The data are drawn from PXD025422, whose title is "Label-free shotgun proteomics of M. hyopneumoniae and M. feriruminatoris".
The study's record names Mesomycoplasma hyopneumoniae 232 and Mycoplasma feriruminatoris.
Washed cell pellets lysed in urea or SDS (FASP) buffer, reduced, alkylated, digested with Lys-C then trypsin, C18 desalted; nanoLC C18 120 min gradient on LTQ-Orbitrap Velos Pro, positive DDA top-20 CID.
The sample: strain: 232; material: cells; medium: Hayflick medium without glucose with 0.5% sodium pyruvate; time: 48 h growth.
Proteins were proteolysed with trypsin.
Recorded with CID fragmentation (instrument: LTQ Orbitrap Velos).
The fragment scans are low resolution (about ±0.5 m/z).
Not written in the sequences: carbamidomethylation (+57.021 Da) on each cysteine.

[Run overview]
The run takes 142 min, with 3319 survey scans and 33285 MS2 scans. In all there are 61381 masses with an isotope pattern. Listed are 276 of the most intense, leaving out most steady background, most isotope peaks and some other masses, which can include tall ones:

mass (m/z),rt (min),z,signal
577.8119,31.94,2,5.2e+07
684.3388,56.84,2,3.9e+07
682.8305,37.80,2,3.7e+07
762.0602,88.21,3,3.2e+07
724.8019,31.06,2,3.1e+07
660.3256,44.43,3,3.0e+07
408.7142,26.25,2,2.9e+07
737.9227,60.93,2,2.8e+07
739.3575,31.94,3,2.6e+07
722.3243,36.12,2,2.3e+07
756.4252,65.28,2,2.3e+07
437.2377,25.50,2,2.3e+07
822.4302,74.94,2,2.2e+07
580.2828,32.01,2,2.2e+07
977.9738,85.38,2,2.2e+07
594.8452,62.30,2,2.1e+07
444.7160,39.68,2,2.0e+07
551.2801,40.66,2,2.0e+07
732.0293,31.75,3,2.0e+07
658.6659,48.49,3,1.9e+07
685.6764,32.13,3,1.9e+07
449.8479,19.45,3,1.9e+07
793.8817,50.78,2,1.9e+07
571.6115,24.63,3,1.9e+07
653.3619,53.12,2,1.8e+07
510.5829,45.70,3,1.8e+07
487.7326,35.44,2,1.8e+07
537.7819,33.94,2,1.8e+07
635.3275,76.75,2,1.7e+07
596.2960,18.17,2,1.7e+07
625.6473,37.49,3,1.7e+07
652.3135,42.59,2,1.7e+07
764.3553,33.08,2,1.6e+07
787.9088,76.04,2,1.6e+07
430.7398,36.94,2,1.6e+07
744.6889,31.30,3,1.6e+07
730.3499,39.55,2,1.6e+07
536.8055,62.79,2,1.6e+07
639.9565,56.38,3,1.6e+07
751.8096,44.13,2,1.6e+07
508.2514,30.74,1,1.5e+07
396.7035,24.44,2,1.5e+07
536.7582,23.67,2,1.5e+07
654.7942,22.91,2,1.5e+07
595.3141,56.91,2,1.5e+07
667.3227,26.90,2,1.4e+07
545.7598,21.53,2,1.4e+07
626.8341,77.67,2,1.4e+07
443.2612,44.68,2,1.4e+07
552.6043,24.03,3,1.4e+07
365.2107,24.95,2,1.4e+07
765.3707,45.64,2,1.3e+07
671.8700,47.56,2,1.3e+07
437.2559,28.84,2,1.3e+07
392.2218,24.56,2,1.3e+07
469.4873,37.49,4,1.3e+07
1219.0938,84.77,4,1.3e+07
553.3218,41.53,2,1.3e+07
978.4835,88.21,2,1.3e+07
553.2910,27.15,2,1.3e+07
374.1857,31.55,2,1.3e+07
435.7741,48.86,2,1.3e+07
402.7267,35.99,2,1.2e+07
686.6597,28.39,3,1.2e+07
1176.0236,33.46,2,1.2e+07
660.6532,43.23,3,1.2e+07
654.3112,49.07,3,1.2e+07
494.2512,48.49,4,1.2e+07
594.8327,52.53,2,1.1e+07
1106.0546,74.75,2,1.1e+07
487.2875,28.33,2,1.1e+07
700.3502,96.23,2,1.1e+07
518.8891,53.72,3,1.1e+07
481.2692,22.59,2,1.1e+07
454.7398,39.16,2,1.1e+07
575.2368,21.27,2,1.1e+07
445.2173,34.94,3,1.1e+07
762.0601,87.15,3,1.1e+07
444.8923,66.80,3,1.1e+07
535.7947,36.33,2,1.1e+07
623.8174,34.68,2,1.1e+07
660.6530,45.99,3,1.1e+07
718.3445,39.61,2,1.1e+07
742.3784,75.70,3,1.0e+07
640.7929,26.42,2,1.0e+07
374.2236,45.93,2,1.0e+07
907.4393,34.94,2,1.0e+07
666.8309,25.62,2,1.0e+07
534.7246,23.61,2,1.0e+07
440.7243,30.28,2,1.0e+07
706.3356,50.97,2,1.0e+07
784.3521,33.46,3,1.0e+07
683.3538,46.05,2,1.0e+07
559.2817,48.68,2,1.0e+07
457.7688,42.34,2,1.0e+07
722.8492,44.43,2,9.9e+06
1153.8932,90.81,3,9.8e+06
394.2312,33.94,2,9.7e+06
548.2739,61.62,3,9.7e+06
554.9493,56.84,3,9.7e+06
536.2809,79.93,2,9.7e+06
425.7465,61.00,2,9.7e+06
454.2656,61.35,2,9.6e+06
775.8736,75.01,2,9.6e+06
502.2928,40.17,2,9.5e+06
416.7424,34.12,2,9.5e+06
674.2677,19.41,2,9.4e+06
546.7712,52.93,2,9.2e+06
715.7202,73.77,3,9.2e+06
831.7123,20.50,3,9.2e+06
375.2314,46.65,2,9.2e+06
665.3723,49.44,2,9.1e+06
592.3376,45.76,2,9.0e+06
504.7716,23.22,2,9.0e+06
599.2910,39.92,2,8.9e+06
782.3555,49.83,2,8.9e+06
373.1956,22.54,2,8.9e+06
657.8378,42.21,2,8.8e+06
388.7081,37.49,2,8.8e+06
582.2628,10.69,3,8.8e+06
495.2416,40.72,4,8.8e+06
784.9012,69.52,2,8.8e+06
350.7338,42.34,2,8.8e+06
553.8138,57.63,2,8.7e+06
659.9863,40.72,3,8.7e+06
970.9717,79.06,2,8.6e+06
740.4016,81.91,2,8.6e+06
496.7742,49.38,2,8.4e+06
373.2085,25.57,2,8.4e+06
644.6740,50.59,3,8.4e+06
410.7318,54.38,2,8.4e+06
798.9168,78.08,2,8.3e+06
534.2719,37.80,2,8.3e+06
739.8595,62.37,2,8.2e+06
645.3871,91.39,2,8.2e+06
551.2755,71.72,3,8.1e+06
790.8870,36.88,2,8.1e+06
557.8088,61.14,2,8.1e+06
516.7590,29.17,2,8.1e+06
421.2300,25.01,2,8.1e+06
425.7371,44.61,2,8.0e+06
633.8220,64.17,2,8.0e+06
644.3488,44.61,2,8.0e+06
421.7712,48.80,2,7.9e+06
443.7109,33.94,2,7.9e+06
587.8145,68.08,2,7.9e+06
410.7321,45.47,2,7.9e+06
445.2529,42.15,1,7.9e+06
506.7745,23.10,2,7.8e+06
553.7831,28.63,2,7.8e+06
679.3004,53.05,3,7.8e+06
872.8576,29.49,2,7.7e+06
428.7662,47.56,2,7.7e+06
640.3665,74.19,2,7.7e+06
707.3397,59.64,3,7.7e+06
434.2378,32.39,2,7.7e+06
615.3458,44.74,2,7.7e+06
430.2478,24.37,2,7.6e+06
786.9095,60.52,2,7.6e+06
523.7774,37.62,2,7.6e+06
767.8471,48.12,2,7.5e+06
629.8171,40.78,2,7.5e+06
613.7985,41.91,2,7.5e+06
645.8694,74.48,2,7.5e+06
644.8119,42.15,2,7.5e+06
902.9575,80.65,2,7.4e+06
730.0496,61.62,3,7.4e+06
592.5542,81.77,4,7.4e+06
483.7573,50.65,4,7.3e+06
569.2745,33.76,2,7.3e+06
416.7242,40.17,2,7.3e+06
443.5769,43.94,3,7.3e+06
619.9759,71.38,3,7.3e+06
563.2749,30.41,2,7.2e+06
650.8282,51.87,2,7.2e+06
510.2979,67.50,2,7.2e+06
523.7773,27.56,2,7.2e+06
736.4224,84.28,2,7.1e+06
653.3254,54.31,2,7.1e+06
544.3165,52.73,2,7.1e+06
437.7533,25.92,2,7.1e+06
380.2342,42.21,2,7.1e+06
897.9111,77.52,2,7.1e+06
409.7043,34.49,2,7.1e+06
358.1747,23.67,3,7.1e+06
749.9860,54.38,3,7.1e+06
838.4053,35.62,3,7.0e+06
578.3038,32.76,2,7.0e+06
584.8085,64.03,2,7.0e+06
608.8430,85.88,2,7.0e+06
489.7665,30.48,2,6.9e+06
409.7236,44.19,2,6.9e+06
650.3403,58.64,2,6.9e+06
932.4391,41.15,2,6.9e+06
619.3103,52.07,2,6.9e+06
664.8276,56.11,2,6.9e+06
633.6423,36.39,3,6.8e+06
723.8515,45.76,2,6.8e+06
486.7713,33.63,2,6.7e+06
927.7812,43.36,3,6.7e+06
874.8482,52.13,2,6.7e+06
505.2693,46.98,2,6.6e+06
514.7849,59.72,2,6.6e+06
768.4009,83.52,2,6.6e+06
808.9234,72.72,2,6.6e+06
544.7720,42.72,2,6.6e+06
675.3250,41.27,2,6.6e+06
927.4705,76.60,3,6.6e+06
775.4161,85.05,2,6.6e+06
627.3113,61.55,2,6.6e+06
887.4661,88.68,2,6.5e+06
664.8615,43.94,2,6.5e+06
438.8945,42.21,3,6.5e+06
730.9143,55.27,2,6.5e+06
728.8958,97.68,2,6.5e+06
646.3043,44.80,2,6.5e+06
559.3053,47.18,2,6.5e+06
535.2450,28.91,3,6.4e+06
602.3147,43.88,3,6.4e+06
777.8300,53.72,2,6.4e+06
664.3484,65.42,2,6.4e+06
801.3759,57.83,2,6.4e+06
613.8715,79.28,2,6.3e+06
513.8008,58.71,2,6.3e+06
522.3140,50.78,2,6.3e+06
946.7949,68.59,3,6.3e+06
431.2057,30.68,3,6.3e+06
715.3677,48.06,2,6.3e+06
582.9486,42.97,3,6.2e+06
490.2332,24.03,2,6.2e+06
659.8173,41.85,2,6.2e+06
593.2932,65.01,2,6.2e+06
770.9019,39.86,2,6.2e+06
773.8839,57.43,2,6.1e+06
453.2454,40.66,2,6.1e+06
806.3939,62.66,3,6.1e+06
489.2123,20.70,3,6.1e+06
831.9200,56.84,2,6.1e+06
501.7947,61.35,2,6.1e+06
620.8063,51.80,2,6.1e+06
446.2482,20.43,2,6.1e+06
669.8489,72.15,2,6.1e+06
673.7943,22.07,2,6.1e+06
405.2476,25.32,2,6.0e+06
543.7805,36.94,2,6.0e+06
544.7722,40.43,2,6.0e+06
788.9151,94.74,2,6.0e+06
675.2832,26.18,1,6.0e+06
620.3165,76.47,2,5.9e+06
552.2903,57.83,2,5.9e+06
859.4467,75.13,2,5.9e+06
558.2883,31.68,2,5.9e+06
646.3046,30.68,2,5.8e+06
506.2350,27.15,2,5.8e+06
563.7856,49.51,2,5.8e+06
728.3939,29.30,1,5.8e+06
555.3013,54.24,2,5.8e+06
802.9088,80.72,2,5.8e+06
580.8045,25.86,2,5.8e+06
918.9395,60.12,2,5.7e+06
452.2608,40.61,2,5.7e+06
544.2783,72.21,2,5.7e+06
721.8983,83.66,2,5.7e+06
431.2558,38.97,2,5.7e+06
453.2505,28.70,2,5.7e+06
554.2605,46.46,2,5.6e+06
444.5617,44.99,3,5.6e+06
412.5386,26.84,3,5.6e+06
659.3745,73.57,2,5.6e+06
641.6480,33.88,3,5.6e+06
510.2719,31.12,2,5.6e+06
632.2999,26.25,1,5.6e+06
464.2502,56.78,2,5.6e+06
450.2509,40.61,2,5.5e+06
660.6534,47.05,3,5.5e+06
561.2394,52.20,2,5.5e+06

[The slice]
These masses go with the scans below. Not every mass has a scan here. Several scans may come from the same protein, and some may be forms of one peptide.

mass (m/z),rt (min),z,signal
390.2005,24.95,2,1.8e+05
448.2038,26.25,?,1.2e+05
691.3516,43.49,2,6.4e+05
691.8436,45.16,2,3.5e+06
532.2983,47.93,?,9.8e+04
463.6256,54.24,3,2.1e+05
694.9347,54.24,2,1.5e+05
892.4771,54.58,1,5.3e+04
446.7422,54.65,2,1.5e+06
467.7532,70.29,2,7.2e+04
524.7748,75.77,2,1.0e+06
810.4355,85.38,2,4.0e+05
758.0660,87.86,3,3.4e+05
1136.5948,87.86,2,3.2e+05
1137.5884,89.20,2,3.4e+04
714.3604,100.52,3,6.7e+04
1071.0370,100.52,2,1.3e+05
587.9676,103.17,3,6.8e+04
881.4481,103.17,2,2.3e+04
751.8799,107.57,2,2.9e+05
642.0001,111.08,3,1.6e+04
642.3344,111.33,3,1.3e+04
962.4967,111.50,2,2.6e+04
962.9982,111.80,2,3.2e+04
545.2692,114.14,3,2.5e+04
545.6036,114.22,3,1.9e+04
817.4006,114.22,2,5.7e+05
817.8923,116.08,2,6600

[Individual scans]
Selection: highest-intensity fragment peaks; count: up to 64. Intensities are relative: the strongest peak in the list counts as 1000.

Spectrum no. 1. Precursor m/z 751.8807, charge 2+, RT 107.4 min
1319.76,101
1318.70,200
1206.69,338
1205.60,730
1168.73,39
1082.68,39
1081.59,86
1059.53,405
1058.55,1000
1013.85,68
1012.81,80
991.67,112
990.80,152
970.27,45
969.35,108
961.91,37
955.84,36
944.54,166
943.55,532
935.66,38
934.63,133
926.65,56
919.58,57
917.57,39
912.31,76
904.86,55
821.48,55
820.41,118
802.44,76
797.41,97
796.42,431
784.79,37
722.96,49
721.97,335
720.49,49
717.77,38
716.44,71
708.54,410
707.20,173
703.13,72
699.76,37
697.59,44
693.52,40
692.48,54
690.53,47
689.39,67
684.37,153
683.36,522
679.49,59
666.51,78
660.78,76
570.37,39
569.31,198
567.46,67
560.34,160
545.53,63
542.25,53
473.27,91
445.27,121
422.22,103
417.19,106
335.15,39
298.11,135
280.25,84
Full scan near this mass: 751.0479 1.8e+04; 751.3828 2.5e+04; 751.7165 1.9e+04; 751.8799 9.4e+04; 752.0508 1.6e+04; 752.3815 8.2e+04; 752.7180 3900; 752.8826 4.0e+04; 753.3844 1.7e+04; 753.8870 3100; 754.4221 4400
Interpreted peaks: 335.15 [y3 +TSK]; 422.22 [y4 +S]; 569.31 [y5 +F]; 683.36 [y6 +N]; 796.42 [y7 +L]; 943.55 [y8 +F]; 1058.55 [y9 +D]; 1205.60 [y10 +F]; 1318.70 [y11 +L]; 708.54 [y12²⁺ +P]; 298.11 [b3 +SPL]; 445.27 [b4 +F]; 560.34 [b5 +D]; 820.41 [b7 +FL]; 934.63 [b8 +N]; 1081.59 [b9 +F]; 1168.73 [b10 +S]; 280.25 [b3-H2O]; 542.25 [b5-H2O]; 689.39 [b6-H2O]; 802.44 [b7-H2O]; 917.57 [b8-NH3]; 417.19 [a4]; 570.37 [y5+i]; 684.37 [y6+i]; 797.41 [y7+i]; 821.48 [b7+i]; 935.66 [b8+i]; 944.54 [y8+i]; 1059.53 [y9+i]; 1082.68 [b9+i]; 1206.69 [y10+i]; 1319.76 [y11+i]
Sequence: SPLFDFLNFSTSK, 0.99

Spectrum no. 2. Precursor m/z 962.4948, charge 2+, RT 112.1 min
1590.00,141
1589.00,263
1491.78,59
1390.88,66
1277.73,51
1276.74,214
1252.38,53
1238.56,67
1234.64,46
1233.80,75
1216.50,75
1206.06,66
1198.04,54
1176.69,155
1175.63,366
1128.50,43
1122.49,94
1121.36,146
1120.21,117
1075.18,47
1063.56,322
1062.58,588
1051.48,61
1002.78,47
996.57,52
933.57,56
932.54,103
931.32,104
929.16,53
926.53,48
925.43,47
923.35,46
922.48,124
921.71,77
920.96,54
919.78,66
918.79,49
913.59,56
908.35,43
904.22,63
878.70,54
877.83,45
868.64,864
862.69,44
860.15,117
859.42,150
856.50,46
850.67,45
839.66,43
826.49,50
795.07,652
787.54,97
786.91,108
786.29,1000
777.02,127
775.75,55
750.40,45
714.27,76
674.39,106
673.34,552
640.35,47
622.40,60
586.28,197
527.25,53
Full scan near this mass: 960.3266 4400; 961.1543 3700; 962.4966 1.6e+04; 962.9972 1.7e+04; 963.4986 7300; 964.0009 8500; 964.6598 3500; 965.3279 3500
Interpreted peaks: 586.28 [y4]; 673.34 [y5 +S]; 786.29 [y6 +L]; 1062.58 [y8 +LY]; 1175.63 [y9 +L]; 1276.74 [y10 +T]; 1390.88 [y11 +N]; 1491.78 [y12 +T]; 1589.00 [y13 +P]; 795.07 [y13²⁺]; 868.64 [y14²⁺ +F]; 859.42 [y14-H2O²⁺]; 1233.80 [b11-H2O]; 674.39 [y5+i]; 1063.56 [y8+i]; 1176.69 [y9+i]; 1277.73 [y10+i]; 1590.00 [y13+i]
Sequence: TSFPTNTLLYLSTFYR, 0.99

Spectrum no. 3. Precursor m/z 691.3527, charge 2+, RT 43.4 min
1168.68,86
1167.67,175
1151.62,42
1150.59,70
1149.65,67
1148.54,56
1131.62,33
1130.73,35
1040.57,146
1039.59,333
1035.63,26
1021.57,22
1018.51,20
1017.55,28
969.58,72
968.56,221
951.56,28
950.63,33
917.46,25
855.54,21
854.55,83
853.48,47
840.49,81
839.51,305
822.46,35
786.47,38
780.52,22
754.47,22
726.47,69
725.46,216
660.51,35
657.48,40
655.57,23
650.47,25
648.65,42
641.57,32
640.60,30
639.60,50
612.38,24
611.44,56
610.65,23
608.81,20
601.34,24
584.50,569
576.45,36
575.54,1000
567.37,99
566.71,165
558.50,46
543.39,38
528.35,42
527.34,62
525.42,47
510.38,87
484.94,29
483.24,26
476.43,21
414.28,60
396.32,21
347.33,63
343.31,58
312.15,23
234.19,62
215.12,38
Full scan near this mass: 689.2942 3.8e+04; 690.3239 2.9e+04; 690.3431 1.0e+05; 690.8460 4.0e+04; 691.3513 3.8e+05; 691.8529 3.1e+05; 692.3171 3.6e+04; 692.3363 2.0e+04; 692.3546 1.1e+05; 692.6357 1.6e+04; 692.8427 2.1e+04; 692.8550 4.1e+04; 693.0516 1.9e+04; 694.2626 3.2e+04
Interpreted peaks: 234.19 [y2 +SK]; 347.33 [y3 +L]; 510.38 [y4 +Y]; 611.44 [y5 +T]; 725.46 [y7 +GG]; 839.51 [y8 +N]; 968.56 [y9 +E]; 484.94 [y9²⁺]; 1039.59 [y10 +A]; 1167.67 [y11 +Q]; 584.50 [y11²⁺]; 215.12 [b2 +TI]; 343.31 [b3 +Q]; 414.28 [b4 +A]; 543.39 [b5 +E]; 657.48 [b6 +N]; 1035.63 [b10]; 1148.54 [b11 +L]; 650.47 [y6-H2O]; 822.46 [y8-NH3]; 950.63 [y9-H2O]; 1021.57 [y10-H2O]; 1149.65 [y11-H2O]; 1150.59 [y11-NH3]; 575.54 [y11-H2O²⁺]; 396.32 [b4-H2O]; 525.42 [b5-H2O]; 754.47 [b8-NH3]; 854.55 [b9-H2O]; 1017.55 [b10-H2O]; 612.38 [y5+i]; 726.47 [y7+i]; 840.49 [y8+i]; 969.58 [y9+i]; 1040.57 [y10+i]; 1151.62 [y11-NH3+i]; 1168.68 [y11+i]
Sequence: TIQAENGGTYLSK, 0.99

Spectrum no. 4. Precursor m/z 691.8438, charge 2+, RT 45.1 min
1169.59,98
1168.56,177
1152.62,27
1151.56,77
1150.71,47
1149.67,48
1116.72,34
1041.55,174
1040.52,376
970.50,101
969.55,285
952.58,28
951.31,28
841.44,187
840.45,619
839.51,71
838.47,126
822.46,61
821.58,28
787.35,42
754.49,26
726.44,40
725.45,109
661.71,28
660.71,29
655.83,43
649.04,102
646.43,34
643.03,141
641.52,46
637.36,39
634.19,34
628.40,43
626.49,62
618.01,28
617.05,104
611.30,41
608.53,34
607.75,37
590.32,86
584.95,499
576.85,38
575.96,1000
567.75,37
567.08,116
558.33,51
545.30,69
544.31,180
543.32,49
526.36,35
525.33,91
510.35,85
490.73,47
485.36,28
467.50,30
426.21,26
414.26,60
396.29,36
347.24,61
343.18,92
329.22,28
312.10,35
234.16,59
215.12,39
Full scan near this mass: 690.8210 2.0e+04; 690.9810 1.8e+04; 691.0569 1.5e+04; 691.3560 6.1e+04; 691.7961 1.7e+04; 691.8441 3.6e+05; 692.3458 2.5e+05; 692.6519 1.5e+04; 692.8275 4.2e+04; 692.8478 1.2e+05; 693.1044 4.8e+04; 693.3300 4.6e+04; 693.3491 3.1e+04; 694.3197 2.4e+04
Relative to scan 3, this peptide measures about 0.98 Da heavier. Recurring here: that scan's b5, y2, y3, y4, y5, y7, y9²⁺ and y11²⁺.
Interpreted peaks: 234.16 [y2 +SK]; 347.24 [y3 +L]; 510.35 [y4 +Y]; 611.30 [y5 +T]; 725.45 [y7 +GG]; 840.45 [y8 +N(deam)]; 969.55 [y9 +E]; 485.36 [y9²⁺]; 1040.52 [y10 +A]; 1168.56 [y11 +Q]; 584.95 [y11²⁺]; 215.12 [b2 +TI]; 343.18 [b3 +Q]; 414.26 [b4 +A]; 543.32 [b5 +E]; 1149.67 [b11]; 329.22 [y3-H2O]; 822.46 [y8-H2O]; 1151.56 [y11-NH3]; 575.96 [y11-H2O²⁺]; 396.29 [b4-H2O]; 525.33 [b5-H2O]; 754.49 [b8-H2O]; 726.44 [y7+i]; 841.44 [y8+i]; 970.50 [y9+i]; 1041.55 [y10+i]; 1152.62 [y11-NH3+i]; 1169.59 [y11+i]
Sequence: TIQAEN(deam)GGTYLSK, 0.90

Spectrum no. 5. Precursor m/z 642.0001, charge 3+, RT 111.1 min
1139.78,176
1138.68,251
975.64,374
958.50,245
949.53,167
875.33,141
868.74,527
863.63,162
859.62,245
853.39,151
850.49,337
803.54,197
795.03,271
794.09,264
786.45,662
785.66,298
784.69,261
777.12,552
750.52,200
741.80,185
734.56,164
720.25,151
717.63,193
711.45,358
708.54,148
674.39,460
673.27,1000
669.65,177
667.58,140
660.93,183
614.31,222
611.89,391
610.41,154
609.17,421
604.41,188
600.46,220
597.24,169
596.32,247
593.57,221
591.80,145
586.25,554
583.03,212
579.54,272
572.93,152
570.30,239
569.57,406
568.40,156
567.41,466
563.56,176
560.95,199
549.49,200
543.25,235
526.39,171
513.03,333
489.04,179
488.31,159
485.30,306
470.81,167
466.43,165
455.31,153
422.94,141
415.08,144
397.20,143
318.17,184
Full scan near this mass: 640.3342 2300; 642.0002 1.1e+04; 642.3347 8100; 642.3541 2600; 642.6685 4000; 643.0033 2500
The same neutral mass as scan 2, at another charge. The peaks in common include scan 2's y4, y5, y6, y13²⁺ and y14²⁺.
Interpreted peaks: 485.30 [y3 +FYR]; 586.25 [y4 +T]; 673.27 [y5 +S]; 786.45 [y6 +L]; 949.53 [y7 +Y]; 795.03 [y13²⁺]; 868.74 [y14²⁺ +F]; 975.64 [b9]; 488.31 [b9²⁺]; 1138.68 [b10 +Y]; 794.09 [b14²⁺]; 318.17 [b3-H2O]; 422.94 [b8-H2O²⁺]; 560.95 [b10-H2O²⁺]; 711.45 [b13-H2O²⁺]; 674.39 [y5+i]; 1139.78 [b10+i]
Sequence: TSFPTNTLLYLSTFYR, 0.90

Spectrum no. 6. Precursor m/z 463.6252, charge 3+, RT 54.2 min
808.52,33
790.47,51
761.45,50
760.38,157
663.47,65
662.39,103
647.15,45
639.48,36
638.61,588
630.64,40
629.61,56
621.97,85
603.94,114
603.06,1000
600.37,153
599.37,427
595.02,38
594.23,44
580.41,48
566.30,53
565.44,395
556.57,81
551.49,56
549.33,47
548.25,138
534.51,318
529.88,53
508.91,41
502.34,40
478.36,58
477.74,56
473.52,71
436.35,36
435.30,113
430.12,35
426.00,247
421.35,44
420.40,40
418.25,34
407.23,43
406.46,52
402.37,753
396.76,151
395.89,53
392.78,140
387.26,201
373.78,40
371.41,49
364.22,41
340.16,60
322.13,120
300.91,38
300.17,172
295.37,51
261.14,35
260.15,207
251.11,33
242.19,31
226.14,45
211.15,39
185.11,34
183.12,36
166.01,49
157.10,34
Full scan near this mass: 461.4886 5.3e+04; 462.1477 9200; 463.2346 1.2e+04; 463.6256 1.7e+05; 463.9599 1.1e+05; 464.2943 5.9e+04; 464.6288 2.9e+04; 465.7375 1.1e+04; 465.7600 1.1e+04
Interpreted peaks: 260.15 [y2 +LK]; 502.34 [y4 +LE]; 599.37 [y5 +P]; 300.17 [y5²⁺]; 364.22 [y6²⁺ +K]; 421.35 [y7²⁺ +N]; 477.74 [y8²⁺ +L]; 534.51 [y9²⁺ +L]; 603.06 [y10²⁺ +H]; 402.37 [y10³⁺]; 638.61 [y11²⁺ +A]; 426.00 [y11³⁺]; 185.11 [b2 +IA]; 322.13 [b3 +H]; 548.25 [b5 +LL]; 662.39 [b6 +N]; 790.47 [b7 +K]; 565.44 [b10²⁺ +PLE]; 621.97 [b11²⁺ +L]; 242.19 [y2-H2O]; 556.57 [b10-H2O²⁺]; 157.10 [a2]; 435.30 [b4 or b8-H2O²⁺]; 549.33 [b5+i]; 600.37 [y5+i]
Sequence: IAHLLNKPLELK, 0.99

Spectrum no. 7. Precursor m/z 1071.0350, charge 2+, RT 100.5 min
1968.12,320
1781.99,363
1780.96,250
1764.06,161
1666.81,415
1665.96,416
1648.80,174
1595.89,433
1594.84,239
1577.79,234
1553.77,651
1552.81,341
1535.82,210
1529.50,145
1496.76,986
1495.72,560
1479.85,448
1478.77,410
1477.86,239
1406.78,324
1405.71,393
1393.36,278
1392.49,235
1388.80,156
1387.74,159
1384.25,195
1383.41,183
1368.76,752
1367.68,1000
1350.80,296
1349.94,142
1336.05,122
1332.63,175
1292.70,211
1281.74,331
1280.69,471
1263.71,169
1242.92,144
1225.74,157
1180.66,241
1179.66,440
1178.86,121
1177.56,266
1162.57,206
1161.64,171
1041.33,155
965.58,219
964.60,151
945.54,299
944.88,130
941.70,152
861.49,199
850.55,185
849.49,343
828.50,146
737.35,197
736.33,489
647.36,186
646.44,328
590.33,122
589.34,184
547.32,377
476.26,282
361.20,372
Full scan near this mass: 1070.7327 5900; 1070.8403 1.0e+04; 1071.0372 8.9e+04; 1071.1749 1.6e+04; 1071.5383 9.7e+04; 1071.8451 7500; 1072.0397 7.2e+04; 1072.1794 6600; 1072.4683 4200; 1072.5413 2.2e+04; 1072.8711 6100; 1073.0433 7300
Interpreted peaks: 361.20 [y2 +WR]; 476.26 [y3 +D]; 589.34 [y4 +L]; 736.33 [y5 +F]; 849.49 [y6 +L]; 964.60 [y7 +D]; 1179.66 [y9 +NT]; 1280.69 [y10 +T]; 1367.68 [y11 +S]; 1495.72 [y12 +Q]; 1594.84 [y13 +V]; 547.32 [b5]; 646.44 [b6 +V]; 861.49 [b8 +QS]; 1177.56 [b11 +TNT]; 1292.70 [b12 +D]; 1405.71 [b13 +L]; 1552.81 [b14 +F]; 1665.96 [b15 +L]; 1780.96 [b16 +D]; 1161.64 [y9-H2O]; 1162.57 [y9-NH3]; 1263.71 [y10-NH3]; 1577.79 [y13-NH3]; 945.54 [b9-NH3]; 1387.74 [b13-H2O]; 1535.82 [b14-NH3]; 1648.80 [b15-NH3]; 737.35 [y5+i]; 850.55 [y6+i]; 1180.66 [y9+i]; 1281.74 [y10+i]; 1368.76 [y11+i]; 1388.80 [b13-H2O+i]; 1406.78 [b13+i]; 1666.81 [b15+i]
Sequence: AYQALVQSTNTDLFLDWR, 0.99

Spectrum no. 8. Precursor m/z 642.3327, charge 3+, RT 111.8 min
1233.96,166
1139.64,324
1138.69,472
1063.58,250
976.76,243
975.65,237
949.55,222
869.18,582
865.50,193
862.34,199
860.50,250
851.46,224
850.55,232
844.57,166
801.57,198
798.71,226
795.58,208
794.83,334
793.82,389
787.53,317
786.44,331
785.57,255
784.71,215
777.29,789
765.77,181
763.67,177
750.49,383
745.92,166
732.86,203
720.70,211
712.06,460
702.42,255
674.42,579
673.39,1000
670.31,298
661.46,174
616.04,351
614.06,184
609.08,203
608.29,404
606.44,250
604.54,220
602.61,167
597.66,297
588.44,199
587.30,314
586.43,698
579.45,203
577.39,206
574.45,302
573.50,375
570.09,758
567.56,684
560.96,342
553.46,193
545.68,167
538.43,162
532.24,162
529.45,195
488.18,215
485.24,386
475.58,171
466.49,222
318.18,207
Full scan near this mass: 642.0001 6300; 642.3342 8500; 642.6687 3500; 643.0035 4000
Interpreted peaks: 485.24 [y3 +FYR]; 586.43 [y4 +T]; 673.39 [y5 +S]; 786.44 [y6 +L]; 949.55 [y7 +Y]; 475.58 [y7²⁺]; 532.24 [y8²⁺ +L]; 862.34 [b8]; 975.65 [b9 +L]; 488.18 [b9²⁺]; 1138.69 [b10 +Y]; 570.09 [b10²⁺]; 670.31 [b12²⁺ +LS]; 720.70 [b13²⁺ +T]; 793.82 [b14²⁺ +F]; 318.18 [b3-H2O]; 560.96 [b10-H2O²⁺]; 587.30 [y4+i]; 674.42 [y5+i]; 1139.64 [b10+i]
Sequence: TSFPTNTLLYLSTFYR isolated at M+1, 0.98

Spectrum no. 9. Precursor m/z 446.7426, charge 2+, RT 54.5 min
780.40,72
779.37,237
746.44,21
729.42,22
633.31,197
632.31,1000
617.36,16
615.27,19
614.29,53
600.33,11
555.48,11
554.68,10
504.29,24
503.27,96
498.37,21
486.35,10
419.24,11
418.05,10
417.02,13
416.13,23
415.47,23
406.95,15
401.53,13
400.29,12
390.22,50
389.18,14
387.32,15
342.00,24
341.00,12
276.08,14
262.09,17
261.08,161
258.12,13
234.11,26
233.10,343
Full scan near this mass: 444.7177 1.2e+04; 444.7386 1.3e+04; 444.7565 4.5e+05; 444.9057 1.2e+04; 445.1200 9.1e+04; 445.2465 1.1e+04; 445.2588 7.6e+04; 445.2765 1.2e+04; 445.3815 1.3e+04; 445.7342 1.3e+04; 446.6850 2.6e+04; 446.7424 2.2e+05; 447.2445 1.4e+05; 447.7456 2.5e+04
Interpreted peaks: 503.27 [y4]; 632.31 [y5 +E]; 779.37 [y6 +F]; 261.08 [b2 +LF]; 390.22 [b3 +E]; 746.44 [b6 +NLE]; 614.29 [y5-H2O]; 729.42 [b6-NH3]; 233.10 [a2]; 633.31 [y5+i]; 780.40 [y6+i]
Sequence: LFENLEK, 0.99

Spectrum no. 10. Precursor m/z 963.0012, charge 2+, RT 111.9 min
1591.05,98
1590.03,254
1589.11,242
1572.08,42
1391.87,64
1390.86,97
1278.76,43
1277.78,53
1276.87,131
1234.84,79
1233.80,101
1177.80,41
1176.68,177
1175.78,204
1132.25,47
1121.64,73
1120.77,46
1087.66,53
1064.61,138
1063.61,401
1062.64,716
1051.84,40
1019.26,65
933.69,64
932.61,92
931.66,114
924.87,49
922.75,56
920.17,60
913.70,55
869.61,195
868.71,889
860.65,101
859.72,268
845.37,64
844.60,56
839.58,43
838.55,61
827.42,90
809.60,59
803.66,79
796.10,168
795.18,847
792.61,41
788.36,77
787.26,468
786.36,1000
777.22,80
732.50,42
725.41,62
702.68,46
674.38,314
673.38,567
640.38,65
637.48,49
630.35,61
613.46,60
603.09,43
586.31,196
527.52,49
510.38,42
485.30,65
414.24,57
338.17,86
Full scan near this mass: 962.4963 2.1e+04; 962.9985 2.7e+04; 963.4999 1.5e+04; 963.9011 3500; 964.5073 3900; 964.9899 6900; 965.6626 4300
Interpreted peaks: 338.17 [y2 +YR]; 485.30 [y3 +F]; 586.31 [y4 +T]; 673.38 [y5 +S]; 786.36 [y6 +L]; 1062.64 [y8 +LY]; 1175.78 [y9 +L]; 1276.87 [y10 +T]; 1390.86 [y11 +N]; 1589.11 [y13 +PT]; 795.18 [y13²⁺]; 868.71 [y14²⁺ +F]; 931.66 [y7-H2O]; 859.72 [y14-H2O²⁺]; 630.35 [b6-H2O]; 732.50 [b7-NH3]; 844.60 [b8-H2O]; 845.37 [b8-NH3]; 1120.77 [b10-H2O]; 1121.64 [b10-NH3]; 1233.80 [b11-H2O]; 674.38 [y5+i]; 787.26 [y6+i]; 1063.61 [y8+i]; 1176.68 [y9+i]; 1277.78 [y10+i]; 1391.87 [y11+i]; 1590.03 [y13+i]
Sequence: TSFPTNTLLYLSTFYR isolated at M+1, 0.99

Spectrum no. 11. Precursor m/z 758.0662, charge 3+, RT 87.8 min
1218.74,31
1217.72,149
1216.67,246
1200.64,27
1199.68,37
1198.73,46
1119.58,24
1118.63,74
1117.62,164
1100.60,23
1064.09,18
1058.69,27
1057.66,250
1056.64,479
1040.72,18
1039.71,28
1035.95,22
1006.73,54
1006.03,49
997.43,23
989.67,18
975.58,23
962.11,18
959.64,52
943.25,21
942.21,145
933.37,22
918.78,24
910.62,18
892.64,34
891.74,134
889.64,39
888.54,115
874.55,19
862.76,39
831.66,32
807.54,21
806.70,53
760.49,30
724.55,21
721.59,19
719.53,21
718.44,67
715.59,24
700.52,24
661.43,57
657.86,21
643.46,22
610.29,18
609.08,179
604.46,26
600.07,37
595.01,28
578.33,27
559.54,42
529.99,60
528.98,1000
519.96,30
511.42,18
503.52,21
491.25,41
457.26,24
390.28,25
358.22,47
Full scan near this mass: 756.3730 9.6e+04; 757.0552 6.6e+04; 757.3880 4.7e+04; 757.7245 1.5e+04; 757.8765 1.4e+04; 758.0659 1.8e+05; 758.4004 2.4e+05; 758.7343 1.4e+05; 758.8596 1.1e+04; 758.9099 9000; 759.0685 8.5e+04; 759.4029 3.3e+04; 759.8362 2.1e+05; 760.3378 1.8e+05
Interpreted peaks: 390.28 [y3 +QDK]; 491.25 [y4 +T]; 604.46 [y5 +L]; 718.44 [y6 +N]; 831.66 [y7 +L]; 888.54 [y8 +G]; 959.64 [y9 +A]; 1056.64 [y10 +P]; 528.98 [y10²⁺]; 806.70 [y15²⁺]; 661.43 [b6]; 760.49 [b7 +V]; 874.55 [b8 +N]; 1117.62 [b10 +DQ]; 1216.67 [b11 +V]; 609.08 [b11²⁺]; 891.74 [b17²⁺]; 942.21 [b18²⁺ +T]; 643.46 [b6-H2O]; 1100.60 [b10-NH3]; 719.53 [y6+i]; 889.64 [y8+i]; 1057.66 [y10+i]; 1118.63 [b10+i]; 1217.72 [b11+i]
Sequence: LEGTFLVNDQVPAGLNLTQDK, 0.99

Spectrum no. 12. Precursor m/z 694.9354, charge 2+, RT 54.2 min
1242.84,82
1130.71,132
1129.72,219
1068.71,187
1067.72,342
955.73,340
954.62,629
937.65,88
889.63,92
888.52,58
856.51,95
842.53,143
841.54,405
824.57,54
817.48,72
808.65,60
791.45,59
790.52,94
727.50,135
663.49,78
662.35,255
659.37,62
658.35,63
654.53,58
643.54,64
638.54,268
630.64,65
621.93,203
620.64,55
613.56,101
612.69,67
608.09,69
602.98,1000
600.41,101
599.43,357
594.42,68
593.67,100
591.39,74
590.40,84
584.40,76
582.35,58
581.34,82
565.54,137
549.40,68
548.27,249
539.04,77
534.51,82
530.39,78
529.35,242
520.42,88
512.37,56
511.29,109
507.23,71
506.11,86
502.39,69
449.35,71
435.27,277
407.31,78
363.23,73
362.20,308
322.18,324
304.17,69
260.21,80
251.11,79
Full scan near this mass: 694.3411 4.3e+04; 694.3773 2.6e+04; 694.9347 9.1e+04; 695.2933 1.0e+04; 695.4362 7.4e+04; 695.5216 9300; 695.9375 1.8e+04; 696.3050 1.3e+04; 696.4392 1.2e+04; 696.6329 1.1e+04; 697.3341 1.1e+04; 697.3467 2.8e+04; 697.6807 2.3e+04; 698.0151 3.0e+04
The same neutral mass as scan 6, at another charge and at about the same time. Shared peaks include scan 6's b10²⁺, b11²⁺, y2, y4, y5, y9²⁺, y10²⁺ and y11²⁺.
Interpreted peaks: 260.21 [y2 +LK]; 502.39 [y4 +LE]; 599.43 [y5 +P]; 727.50 [y6 +K]; 841.54 [y7 +N]; 954.62 [y8 +L]; 1067.72 [y9 +L]; 534.51 [y9²⁺]; 602.98 [y10²⁺ +H]; 638.54 [y11²⁺ +A]; 322.18 [b3 +IAH]; 435.27 [b4 +L]; 548.27 [b5 +L]; 662.35 [b6 +N]; 790.52 [b7 +K]; 1129.72 [b10 +PLE]; 565.54 [b10²⁺]; 1242.84 [b11 +L]; 621.93 [b11²⁺]; 581.34 [y5-H2O]; 824.57 [y7-NH3]; 937.65 [y8-NH3]; 304.17 [b3-H2O]; 407.31 [a4]; 520.42 [a5]; 549.40 [b5+i]; 600.41 [y5+i]; 663.49 [b6+i]; 791.45 [b7+i]; 842.53 [y7+i]; 955.73 [y8+i]; 1068.71 [y9+i]; 1130.71 [b10+i]
Sequence: IAHLLNKPLELK, 0.99

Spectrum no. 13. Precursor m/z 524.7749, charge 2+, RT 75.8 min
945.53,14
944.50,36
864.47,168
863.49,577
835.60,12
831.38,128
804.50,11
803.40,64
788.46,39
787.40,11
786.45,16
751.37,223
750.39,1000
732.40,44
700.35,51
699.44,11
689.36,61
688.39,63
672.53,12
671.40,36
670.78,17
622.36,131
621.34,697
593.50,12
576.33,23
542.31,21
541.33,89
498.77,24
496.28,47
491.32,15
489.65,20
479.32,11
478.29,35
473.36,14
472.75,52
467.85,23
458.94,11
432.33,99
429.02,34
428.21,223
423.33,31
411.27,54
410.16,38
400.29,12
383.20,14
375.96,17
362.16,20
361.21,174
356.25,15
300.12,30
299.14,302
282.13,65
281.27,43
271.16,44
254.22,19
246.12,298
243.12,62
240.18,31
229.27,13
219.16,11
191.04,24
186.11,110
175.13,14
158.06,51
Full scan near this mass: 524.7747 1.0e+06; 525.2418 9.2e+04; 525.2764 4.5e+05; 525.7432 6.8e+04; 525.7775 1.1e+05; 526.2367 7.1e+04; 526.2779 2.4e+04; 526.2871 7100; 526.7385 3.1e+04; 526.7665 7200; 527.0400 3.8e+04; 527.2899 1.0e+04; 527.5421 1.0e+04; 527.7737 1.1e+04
Interpreted peaks: 175.13 [y1 +R]; 246.12 [y2 +A]; 361.21 [y3 +D]; 621.34 [y5 +LF]; 750.39 [y6 +E]; 863.49 [y7 +L]; 432.33 [y7²⁺]; 467.85 [y8²⁺ +A]; 186.11 [b2 +NA]; 299.14 [b3 +L]; 428.21 [b4 +E]; 541.33 [b5 +L]; 688.39 [b6 +F]; 803.40 [b7 +D]; 732.40 [y6-H2O]; 281.27 [b3-H2O]; 282.13 [b3-NH3]; 410.16 [b4-H2O]; 411.27 [b4-NH3]; 671.40 [b6-NH3]; 271.16 [a3]; 362.16 [y3+i]; 429.02 [b4+i]; 542.31 [b5+i]; 622.36 [y5+i]; 672.53 [b6-NH3+i]; 751.37 [y6+i]; 804.50 [b7+i]; 864.47 [y7+i]
Sequence: NALELFDAR, 0.99

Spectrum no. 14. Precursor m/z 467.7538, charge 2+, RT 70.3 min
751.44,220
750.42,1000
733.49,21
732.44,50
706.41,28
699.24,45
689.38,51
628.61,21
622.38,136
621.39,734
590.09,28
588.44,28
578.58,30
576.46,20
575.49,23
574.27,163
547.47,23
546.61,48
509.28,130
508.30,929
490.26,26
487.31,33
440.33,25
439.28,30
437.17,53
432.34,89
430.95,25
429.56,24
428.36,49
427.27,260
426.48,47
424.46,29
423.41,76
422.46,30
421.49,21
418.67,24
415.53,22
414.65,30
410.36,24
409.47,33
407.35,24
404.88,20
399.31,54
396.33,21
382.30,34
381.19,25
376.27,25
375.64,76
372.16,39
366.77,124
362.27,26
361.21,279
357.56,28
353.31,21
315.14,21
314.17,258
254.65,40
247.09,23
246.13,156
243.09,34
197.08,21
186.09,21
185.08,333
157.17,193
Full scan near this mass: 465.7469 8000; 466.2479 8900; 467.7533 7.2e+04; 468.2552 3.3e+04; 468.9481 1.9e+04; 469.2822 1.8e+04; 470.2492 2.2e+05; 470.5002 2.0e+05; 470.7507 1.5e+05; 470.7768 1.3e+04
Compared with scan 13, this peptide measures about 114.04 Da lighter. Recurring here: that scan's y2, y3, y5, y6 and y7²⁺. Shifted by that mass: scan 13's b3 to 185.08 (b2 here), b4 to 314.17 (b3 here), b5 to 427.27 (b4 here), b6 to 574.27 (b5 here), b7 to 689.38 (b6 here).
Interpreted peaks: 246.13 [y2 +AR]; 361.21 [y3 +D]; 508.30 [y4 +F]; 621.39 [y5 +L]; 750.42 [y6 +E]; 432.34 [y7²⁺ +L]; 185.08 [b2 +AL]; 314.17 [b3 +E]; 427.27 [b4 +L]; 574.27 [b5 +F]; 689.38 [b6 +D]; 490.26 [y4-H2O]; 366.77 [y6-H2O²⁺]; 399.31 [a4]; 157.17 [a2 or y1-H2O]; 362.27 [y3+i]; 428.36 [b4+i]; 509.28 [y4+i]; 622.38 [y5+i]; 751.44 [y6+i]
Sequence: ALELFDAR, 0.99

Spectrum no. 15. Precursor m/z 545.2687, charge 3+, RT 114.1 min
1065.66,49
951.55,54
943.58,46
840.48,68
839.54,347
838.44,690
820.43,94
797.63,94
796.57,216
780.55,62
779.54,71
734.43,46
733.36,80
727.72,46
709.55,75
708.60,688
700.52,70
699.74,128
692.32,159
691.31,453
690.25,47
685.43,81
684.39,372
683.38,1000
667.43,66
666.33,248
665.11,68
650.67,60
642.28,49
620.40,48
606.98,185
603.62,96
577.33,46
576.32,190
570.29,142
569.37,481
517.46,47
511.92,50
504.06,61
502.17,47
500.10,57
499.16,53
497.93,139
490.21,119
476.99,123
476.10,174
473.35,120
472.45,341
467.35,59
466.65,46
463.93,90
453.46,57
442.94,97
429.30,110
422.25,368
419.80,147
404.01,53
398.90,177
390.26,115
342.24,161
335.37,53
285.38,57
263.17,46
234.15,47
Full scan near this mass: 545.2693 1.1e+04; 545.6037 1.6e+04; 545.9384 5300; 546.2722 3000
Relative to scan 1, this peptide measures about 131.04 Da heavier. The peaks in common include scan 1's y3, y4, y5, y6, y7, y8 and y12²⁺. Shifted by that mass: scan 1's b3 to 429.30 (b4 here), b4 to 576.32 (b5 here), b5 to 691.31 (b6 here), b7 to 951.55 (b8 here), b8 to 1065.66 (b9 here).
Interpreted peaks: 234.15 [y2 +SK]; 335.37 [y3 +T]; 422.25 [y4 +S]; 569.37 [y5 +F]; 285.38 [y5²⁺]; 683.38 [y6 +N]; 342.24 [y6²⁺]; 796.57 [y7 +L]; 398.90 [y7²⁺]; 943.58 [y8 +F]; 472.45 [y8²⁺]; 603.62 [y10²⁺ +FD]; 708.60 [y12²⁺ +PL]; 429.30 [b4]; 576.32 [b5 +F]; 691.31 [b6 +D]; 838.44 [b7 +F]; 419.80 [b7²⁺]; 951.55 [b8 +L]; 476.10 [b8²⁺]; 1065.66 [b9 +N]; 606.98 [b10²⁺ +F]; 666.33 [y6-NH3]; 820.43 [b7-H2O]; 467.35 [b8-H2O²⁺]; 570.29 [y5+i]; 577.33 [b5+i]; 667.43 [y6-NH3+i]; 684.39 [y6+i]; 692.32 [b6+i]; 797.63 [y7+i]; 839.54 [b7+i]
Sequence: MSPLFDFLNFSTSK, 0.99

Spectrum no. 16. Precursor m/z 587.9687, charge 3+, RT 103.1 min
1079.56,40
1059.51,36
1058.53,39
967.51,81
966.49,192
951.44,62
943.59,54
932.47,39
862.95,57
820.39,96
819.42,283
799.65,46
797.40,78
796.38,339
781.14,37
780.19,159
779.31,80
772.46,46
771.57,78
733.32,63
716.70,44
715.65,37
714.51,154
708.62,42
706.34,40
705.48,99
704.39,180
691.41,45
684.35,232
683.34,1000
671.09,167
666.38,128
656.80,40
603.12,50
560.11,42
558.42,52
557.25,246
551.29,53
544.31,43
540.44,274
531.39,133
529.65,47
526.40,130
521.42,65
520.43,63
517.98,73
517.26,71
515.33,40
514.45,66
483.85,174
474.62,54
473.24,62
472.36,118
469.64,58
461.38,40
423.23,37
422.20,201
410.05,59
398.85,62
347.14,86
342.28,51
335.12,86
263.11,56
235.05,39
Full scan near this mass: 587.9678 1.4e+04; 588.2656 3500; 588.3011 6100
Relative to scan 15, this peptide measures about 128.10 Da heavier. Recurring here: scan 15's y3, y4, y6, y7, y7²⁺, y8 and y8²⁺. Shifted by that mass, divided by the ion's charge: scan 15's b4 to 557.25 (b5 here), b5 to 704.39 (b6 here), b6 to 819.42 (b7 here), b7 to 966.49 (b8 here), b7²⁺ to 483.85 (b8²⁺ here).
Interpreted peaks: 335.12 [y3 +TSK]; 422.20 [y4 +S]; 683.34 [y6 +NF]; 796.38 [y7 +L]; 398.85 [y7²⁺]; 943.59 [y8 +F]; 472.36 [y8²⁺]; 1058.53 [y9 +D]; 529.65 [y9²⁺]; 347.14 [b3 +KMS]; 557.25 [b5 +PL]; 704.39 [b6 +F]; 819.42 [b7 +D]; 966.49 [b8 +F]; 483.85 [b8²⁺]; 1079.56 [b9 +L]; 540.44 [b9²⁺]; 671.09 [b11²⁺ +NF]; 714.51 [b12²⁺ +S]; 551.29 [y5-H2O]; 666.38 [y6-NH3]; 531.39 [b9-H2O²⁺]; 423.23 [y4+i]; 558.42 [b5+i]; 684.35 [y6+i]; 705.48 [b6+i]; 797.40 [y7+i]; 820.39 [b7+i]; 967.51 [b8+i]
Sequence: KMSPLFDFLNFSTSK, 0.99

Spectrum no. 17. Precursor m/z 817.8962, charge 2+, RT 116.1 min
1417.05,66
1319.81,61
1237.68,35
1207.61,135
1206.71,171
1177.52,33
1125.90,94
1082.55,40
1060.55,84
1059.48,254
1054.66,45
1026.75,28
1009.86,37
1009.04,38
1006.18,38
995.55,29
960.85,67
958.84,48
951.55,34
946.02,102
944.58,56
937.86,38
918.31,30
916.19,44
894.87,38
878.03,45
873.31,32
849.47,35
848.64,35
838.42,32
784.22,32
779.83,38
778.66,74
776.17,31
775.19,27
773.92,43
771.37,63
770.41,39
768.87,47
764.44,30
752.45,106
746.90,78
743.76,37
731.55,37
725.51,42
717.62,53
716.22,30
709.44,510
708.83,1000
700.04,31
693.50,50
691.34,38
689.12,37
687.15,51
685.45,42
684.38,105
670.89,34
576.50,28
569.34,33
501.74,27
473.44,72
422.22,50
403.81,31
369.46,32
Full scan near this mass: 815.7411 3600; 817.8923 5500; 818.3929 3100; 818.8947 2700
Relative to scan 15, the neutral mass is about 0.99 Da heavier. Shared peaks include that scan's b5, b6, b7, b8, y4, y5 and y12²⁺.
Interpreted peaks: 422.22 [y4]; 569.34 [y5 +F]; 684.38 [y6 +N(deam)]; 944.58 [y8 +FL]; 1059.48 [y9 +D]; 1206.71 [y10 +F]; 1319.81 [y11 +L]; 708.83 [y12²⁺ +P]; 752.45 [y13²⁺ +S]; 576.50 [b5]; 691.34 [b6 +D]; 838.42 [b7 +F]; 951.55 [b8 +L]; 685.45 [y6+i]; 1060.55 [y9+i]; 1207.61 [y10+i]
Sequence: MSPLFDFLN(deam)FSTSK, 0.99

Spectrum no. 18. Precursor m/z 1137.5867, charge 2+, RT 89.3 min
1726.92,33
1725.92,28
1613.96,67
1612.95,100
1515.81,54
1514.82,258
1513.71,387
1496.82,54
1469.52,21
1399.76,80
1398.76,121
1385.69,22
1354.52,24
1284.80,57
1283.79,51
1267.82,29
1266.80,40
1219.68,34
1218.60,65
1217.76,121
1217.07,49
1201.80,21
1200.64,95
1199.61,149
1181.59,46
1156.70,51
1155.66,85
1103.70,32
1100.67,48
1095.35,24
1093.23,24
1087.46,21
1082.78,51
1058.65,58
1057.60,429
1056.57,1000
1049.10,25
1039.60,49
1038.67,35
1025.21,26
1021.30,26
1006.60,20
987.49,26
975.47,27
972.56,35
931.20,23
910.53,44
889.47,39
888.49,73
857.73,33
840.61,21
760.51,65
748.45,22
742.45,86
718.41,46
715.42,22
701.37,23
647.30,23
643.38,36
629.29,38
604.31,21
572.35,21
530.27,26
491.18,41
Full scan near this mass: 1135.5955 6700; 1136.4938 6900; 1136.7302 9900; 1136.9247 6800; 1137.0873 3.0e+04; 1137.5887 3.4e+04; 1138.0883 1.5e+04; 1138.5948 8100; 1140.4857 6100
Interpreted peaks: 491.18 [y4]; 604.31 [y5 +L]; 718.41 [y6 +N]; 888.49 [y8 +GL]; 1056.57 [y10 +PA]; 1155.66 [y11 +V]; 1283.79 [y12 +Q]; 1398.76 [y13 +D]; 1513.71 [y14 +N(deam)]; 1612.95 [y15 +V]; 1725.92 [y16 +L]; 760.51 [b7]; 1217.76 [b11]; 1385.69 [b13 +PA]; 701.37 [y6-NH3]; 1038.67 [y10-H2O]; 1039.60 [y10-NH3]; 1266.80 [y12-NH3]; 1496.82 [y14-NH3]; 530.27 [b5-H2O]; 643.38 [b6-H2O]; 742.45 [b7-H2O]; 972.56 [b9-H2O]; 1100.67 [b10-H2O]; 1199.61 [b11-H2O]; 889.47 [y8+i]; 1057.60 [y10+i]; 1156.70 [y11+i]; 1218.60 [b11+i]; 1267.82 [y12-NH3+i]; 1399.76 [y13+i]; 1514.82 [y14+i]; 1613.96 [y15+i]; 1726.92 [y16+i]
Sequence: LEGTFLVN(deam)DQVPAGLNLTQDK isolated at M+1, 0.65; else LEGTFLVNDQ(deam)VPAGLNLTQDK isolated at M+1, 0.25

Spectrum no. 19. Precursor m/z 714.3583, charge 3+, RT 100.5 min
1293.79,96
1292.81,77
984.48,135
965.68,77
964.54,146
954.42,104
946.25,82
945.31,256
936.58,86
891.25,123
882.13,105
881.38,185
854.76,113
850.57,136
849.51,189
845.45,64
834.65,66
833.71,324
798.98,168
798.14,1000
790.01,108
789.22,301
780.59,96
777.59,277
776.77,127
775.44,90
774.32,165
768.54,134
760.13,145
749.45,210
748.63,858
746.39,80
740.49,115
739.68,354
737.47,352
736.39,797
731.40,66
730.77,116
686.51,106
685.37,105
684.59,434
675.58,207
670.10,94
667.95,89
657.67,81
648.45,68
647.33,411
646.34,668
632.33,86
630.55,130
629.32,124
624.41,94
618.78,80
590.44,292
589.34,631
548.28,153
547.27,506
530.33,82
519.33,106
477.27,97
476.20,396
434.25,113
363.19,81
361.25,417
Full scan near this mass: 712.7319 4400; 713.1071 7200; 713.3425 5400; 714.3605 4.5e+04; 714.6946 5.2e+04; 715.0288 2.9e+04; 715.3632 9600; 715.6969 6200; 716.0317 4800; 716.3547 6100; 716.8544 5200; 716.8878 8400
Same neutral mass as scan 7, at another charge and at about the same time. The peaks in common include scan 7's b6, b12, y2, y3, y4, y5, y6 and y7.
Interpreted peaks: 361.25 [y2 +WR]; 476.20 [y3 +D]; 589.34 [y4 +L]; 736.39 [y5 +F]; 849.51 [y6 +L]; 964.54 [y7 +D]; 684.59 [y11²⁺]; 748.63 [y12²⁺ +Q]; 798.14 [y13²⁺ +V]; 854.76 [y14²⁺ +L]; 363.19 [b3 +AYQ]; 434.25 [b4 +A]; 547.27 [b5 +L]; 646.34 [b6 +V]; 774.32 [b7 +Q]; 1292.81 [b12]; 776.77 [b14²⁺ +LF]; 833.71 [b15²⁺ +L]; 891.25 [b16²⁺ +D]; 845.45 [y14-H2O²⁺]; 629.32 [b6-NH3]; 519.33 [a5]; 746.39 [a7]; 477.27 [y3+i]; 548.28 [b5+i]; 737.47 [y5+i]; 775.44 [b7+i]; 965.68 [y7+i]
Sequence: AYQALVQSTNTDLFLDWR, 0.99

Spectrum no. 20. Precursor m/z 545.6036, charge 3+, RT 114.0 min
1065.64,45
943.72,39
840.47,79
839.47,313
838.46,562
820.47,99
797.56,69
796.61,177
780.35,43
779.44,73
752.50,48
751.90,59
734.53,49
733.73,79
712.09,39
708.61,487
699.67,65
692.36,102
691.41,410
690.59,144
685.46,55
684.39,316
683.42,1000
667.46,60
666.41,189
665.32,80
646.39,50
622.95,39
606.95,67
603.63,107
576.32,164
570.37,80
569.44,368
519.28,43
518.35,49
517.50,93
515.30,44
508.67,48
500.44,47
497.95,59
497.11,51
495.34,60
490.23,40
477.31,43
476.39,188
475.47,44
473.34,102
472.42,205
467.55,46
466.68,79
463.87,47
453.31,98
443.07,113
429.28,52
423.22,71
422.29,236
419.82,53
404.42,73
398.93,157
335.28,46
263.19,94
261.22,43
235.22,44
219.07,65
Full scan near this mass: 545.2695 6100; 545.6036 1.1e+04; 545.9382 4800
Interpreted peaks: 335.28 [y3 +TSK]; 422.29 [y4 +S]; 569.44 [y5 +F]; 683.42 [y6 +N]; 796.61 [y7 +L]; 398.93 [y7²⁺]; 472.42 [y8²⁺ +F]; 603.63 [y10²⁺ +FD]; 708.61 [y12²⁺ +PL]; 751.90 [y13²⁺ +S]; 219.07 [b2 +MS]; 429.28 [b4 +PL]; 576.32 [b5 +F]; 691.41 [b6 +D]; 838.46 [b7 +F]; 419.82 [b7²⁺]; 476.39 [b8²⁺ +L]; 1065.64 [b9 +N]; 606.95 [b10²⁺ +F]; 666.41 [y6-NH3]; 779.44 [y7-NH3]; 820.47 [b7-H2O]; 423.22 [y4+i]; 570.37 [y5+i]; 667.46 [y6-NH3+i]; 684.39 [y6+i]; 692.36 [b6+i]; 780.35 [y7-NH3+i]; 797.56 [y7+i]; 839.47 [b7+i]
Sequence: MSPLFDFLNFSTSK isolated at M+1, 0.99

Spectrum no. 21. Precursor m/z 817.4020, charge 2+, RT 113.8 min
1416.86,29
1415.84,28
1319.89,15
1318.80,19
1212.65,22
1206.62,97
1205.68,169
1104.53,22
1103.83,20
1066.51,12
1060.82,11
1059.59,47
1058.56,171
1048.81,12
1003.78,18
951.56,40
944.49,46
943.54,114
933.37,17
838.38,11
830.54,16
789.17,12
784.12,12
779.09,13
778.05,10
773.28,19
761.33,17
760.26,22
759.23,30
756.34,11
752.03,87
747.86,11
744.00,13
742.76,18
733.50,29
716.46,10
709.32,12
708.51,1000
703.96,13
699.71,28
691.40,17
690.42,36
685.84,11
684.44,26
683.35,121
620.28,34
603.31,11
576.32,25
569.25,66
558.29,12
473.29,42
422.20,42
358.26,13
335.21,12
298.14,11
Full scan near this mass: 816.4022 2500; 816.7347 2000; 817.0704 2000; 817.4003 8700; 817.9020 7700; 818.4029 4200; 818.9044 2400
The same neutral mass as scan 15, at another charge and at about the same time. Recurring here: that scan's b7, b8, y3, y4, y5, y6, y8 and y12²⁺.
Interpreted peaks: 335.21 [y3 +TSK]; 422.20 [y4 +S]; 569.25 [y5 +F]; 683.35 [y6 +N]; 943.54 [y8 +FL]; 1058.56 [y9 +D]; 1205.68 [y10 +F]; 1415.84 [y12 +PL]; 708.51 [y12²⁺]; 752.03 [y13²⁺ +S]; 576.32 [b5]; 838.38 [b7 +DF]; 951.56 [b8 +L]; 1212.65 [b10 +NF]; 684.44 [y6+i]; 944.49 [y8+i]; 1059.59 [y9+i]; 1206.62 [y10+i]; 1416.86 [y12+i]
Sequence: MSPLFDFLNFSTSK, 0.99

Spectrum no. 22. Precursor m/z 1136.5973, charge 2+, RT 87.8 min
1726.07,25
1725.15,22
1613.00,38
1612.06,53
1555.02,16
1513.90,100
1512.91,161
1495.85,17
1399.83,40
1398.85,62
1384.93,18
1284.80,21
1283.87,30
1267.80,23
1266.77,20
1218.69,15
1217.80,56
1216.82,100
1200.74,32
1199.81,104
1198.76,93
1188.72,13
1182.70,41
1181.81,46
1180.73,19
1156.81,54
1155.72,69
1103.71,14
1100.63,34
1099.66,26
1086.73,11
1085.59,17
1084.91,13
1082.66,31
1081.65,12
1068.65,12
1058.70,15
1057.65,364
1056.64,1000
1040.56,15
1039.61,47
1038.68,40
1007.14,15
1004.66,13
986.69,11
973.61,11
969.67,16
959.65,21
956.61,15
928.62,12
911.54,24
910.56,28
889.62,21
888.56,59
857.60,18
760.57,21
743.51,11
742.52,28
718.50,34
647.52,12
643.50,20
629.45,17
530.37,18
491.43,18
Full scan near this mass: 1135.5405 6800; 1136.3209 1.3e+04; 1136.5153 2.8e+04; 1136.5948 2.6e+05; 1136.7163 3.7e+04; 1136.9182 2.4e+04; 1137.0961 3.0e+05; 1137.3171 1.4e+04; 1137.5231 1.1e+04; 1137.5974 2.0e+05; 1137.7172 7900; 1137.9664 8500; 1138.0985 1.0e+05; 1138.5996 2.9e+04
Same neutral mass as scan 11, in a different charge state and at about the same time. Shared peaks include scan 11's b7, b11, y6, y8, y9 and y10.
Interpreted peaks: 718.50 [y6]; 888.56 [y8 +GL]; 959.65 [y9 +A]; 1056.64 [y10 +P]; 1155.72 [y11 +V]; 1283.87 [y12 +Q]; 1398.85 [y13 +D]; 1512.91 [y14 +N]; 1612.06 [y15 +V]; 1725.15 [y16 +L]; 760.57 [b7]; 1216.82 [b11]; 1038.68 [y10-H2O]; 1039.61 [y10-NH3]; 1266.77 [y12-NH3]; 742.52 [b7-H2O]; 857.60 [b8-NH3]; 1099.66 [b10-H2O]; 1100.63 [b10-NH3]; 1198.76 [b11-H2O]; 1199.81 [b11-NH3]; 743.51 [b7-H2O+i]; 889.62 [y8+i]; 1040.56 [y10-NH3+i]; 1057.65 [y10+i]; 1156.81 [y11+i]; 1200.74 [b11-NH3+i]; 1217.80 [b11+i]; 1284.80 [y12+i]; 1399.83 [y13+i]; 1513.90 [y14+i]; 1613.00 [y15+i]; 1726.07 [y16+i]
Sequence: LEGTFLVNDQVPAGLNLTQDK, 0.99

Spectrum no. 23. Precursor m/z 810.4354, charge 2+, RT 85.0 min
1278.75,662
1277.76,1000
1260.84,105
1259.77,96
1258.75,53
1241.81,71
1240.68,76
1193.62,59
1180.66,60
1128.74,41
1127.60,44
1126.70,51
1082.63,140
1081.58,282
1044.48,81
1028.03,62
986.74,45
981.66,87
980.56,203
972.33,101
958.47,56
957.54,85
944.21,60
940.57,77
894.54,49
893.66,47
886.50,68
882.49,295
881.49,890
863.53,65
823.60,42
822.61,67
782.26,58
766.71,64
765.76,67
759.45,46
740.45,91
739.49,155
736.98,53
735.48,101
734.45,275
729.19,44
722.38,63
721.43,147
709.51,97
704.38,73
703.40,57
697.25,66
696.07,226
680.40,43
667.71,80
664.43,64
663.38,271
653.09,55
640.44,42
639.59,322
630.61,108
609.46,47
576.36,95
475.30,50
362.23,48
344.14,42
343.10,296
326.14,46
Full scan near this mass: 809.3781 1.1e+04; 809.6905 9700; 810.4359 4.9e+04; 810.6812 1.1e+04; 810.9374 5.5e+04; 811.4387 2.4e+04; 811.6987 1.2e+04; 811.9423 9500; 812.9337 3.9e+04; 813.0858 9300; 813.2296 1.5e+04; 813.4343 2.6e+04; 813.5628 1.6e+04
Interpreted peaks: 362.23 [y3 +NTK]; 475.30 [y4 +I]; 576.36 [y5 +T]; 663.38 [y6 +S]; 734.45 [y7 +A]; 881.49 [y8 +F]; 980.56 [y9 +V]; 1081.58 [y10 +T]; 1180.66 [y11 +V]; 1277.76 [y12 +P]; 639.59 [y12²⁺]; 696.07 [y13²⁺ +L]; 343.10 [b3 +NDL]; 739.49 [b7]; 886.50 [b8 +F]; 957.54 [b9 +A]; 1044.48 [b10 +S]; 1258.75 [b12 +TI]; 863.53 [y8-H2O]; 1259.77 [y12-H2O]; 630.61 [y12-H2O²⁺]; 326.14 [b3-NH3]; 721.43 [b7-H2O]; 940.57 [b9-NH3]; 1240.68 [b12-H2O]; 664.43 [y6+i]; 735.48 [y7+i]; 740.45 [b7+i]; 882.49 [y8+i]; 958.47 [b9+i]; 981.66 [y9+i]; 1082.63 [y10+i]; 1278.75 [y12+i]
Sequence: NDLPVTVFASTINTK, 0.99

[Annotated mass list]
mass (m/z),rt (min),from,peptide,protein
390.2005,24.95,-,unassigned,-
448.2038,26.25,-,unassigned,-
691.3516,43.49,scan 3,TIQAENGGTYLSK,mhp384
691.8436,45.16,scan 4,TIQAEN(deam)GGTYLSK,mhp384
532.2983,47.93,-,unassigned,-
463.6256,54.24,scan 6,IAHLLNKPLELK,mhp384
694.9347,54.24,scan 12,IAHLLNKPLELK,mhp384
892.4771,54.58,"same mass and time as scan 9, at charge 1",LFENLEK,mhp384
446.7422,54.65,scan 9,LFENLEK,mhp384
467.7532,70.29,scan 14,ALELFDAR,mhp384
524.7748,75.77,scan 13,NALELFDAR,mhp384
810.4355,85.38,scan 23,NDLPVTVFASTINTK,mhp384
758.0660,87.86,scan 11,LEGTFLVNDQVPAGLNLTQDK,mhp384
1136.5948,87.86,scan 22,LEGTFLVNDQVPAGLNLTQDK,mhp384
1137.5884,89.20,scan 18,LEGTFLVN(deam)DQVPAGLNLTQDK isolated at M+1 (uncertain),mhp384
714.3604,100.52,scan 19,AYQALVQSTNTDLFLDWR,mhp384
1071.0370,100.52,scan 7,AYQALVQSTNTDLFLDWR,mhp384
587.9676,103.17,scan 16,KMSPLFDFLNFSTSK,mhp384
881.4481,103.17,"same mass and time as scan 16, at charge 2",KMSPLFDFLNFSTSK,mhp384
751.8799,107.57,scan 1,SPLFDFLNFSTSK,mhp384
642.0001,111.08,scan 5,TSFPTNTLLYLSTFYR,mhp384
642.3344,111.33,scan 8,TSFPTNTLLYLSTFYR isolated at M+1,mhp384
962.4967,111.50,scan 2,TSFPTNTLLYLSTFYR,mhp384
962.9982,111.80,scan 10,TSFPTNTLLYLSTFYR isolated at M+1,mhp384
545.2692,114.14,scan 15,MSPLFDFLNFSTSK,mhp384
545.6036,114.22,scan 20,MSPLFDFLNFSTSK isolated at M+1,mhp384
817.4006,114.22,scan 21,MSPLFDFLNFSTSK,mhp384
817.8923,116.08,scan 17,MSPLFDFLN(deam)FSTSK,mhp384

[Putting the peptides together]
- Scans 1, 2, 3, 4, 5, 6, 7, 8, 9, 10, 11, 12, 13, 14, 15, 16, 17, 18, 19, 20, 21, 22 and 23: 12 peptides of Lppt protein (mhp384, Q600S0, Mesomycoplasma hyopneumoniae). These scans cover residues 396-416, 439-447, 461-487, 492-506, 571-606 and 638-655 of its 957 residues.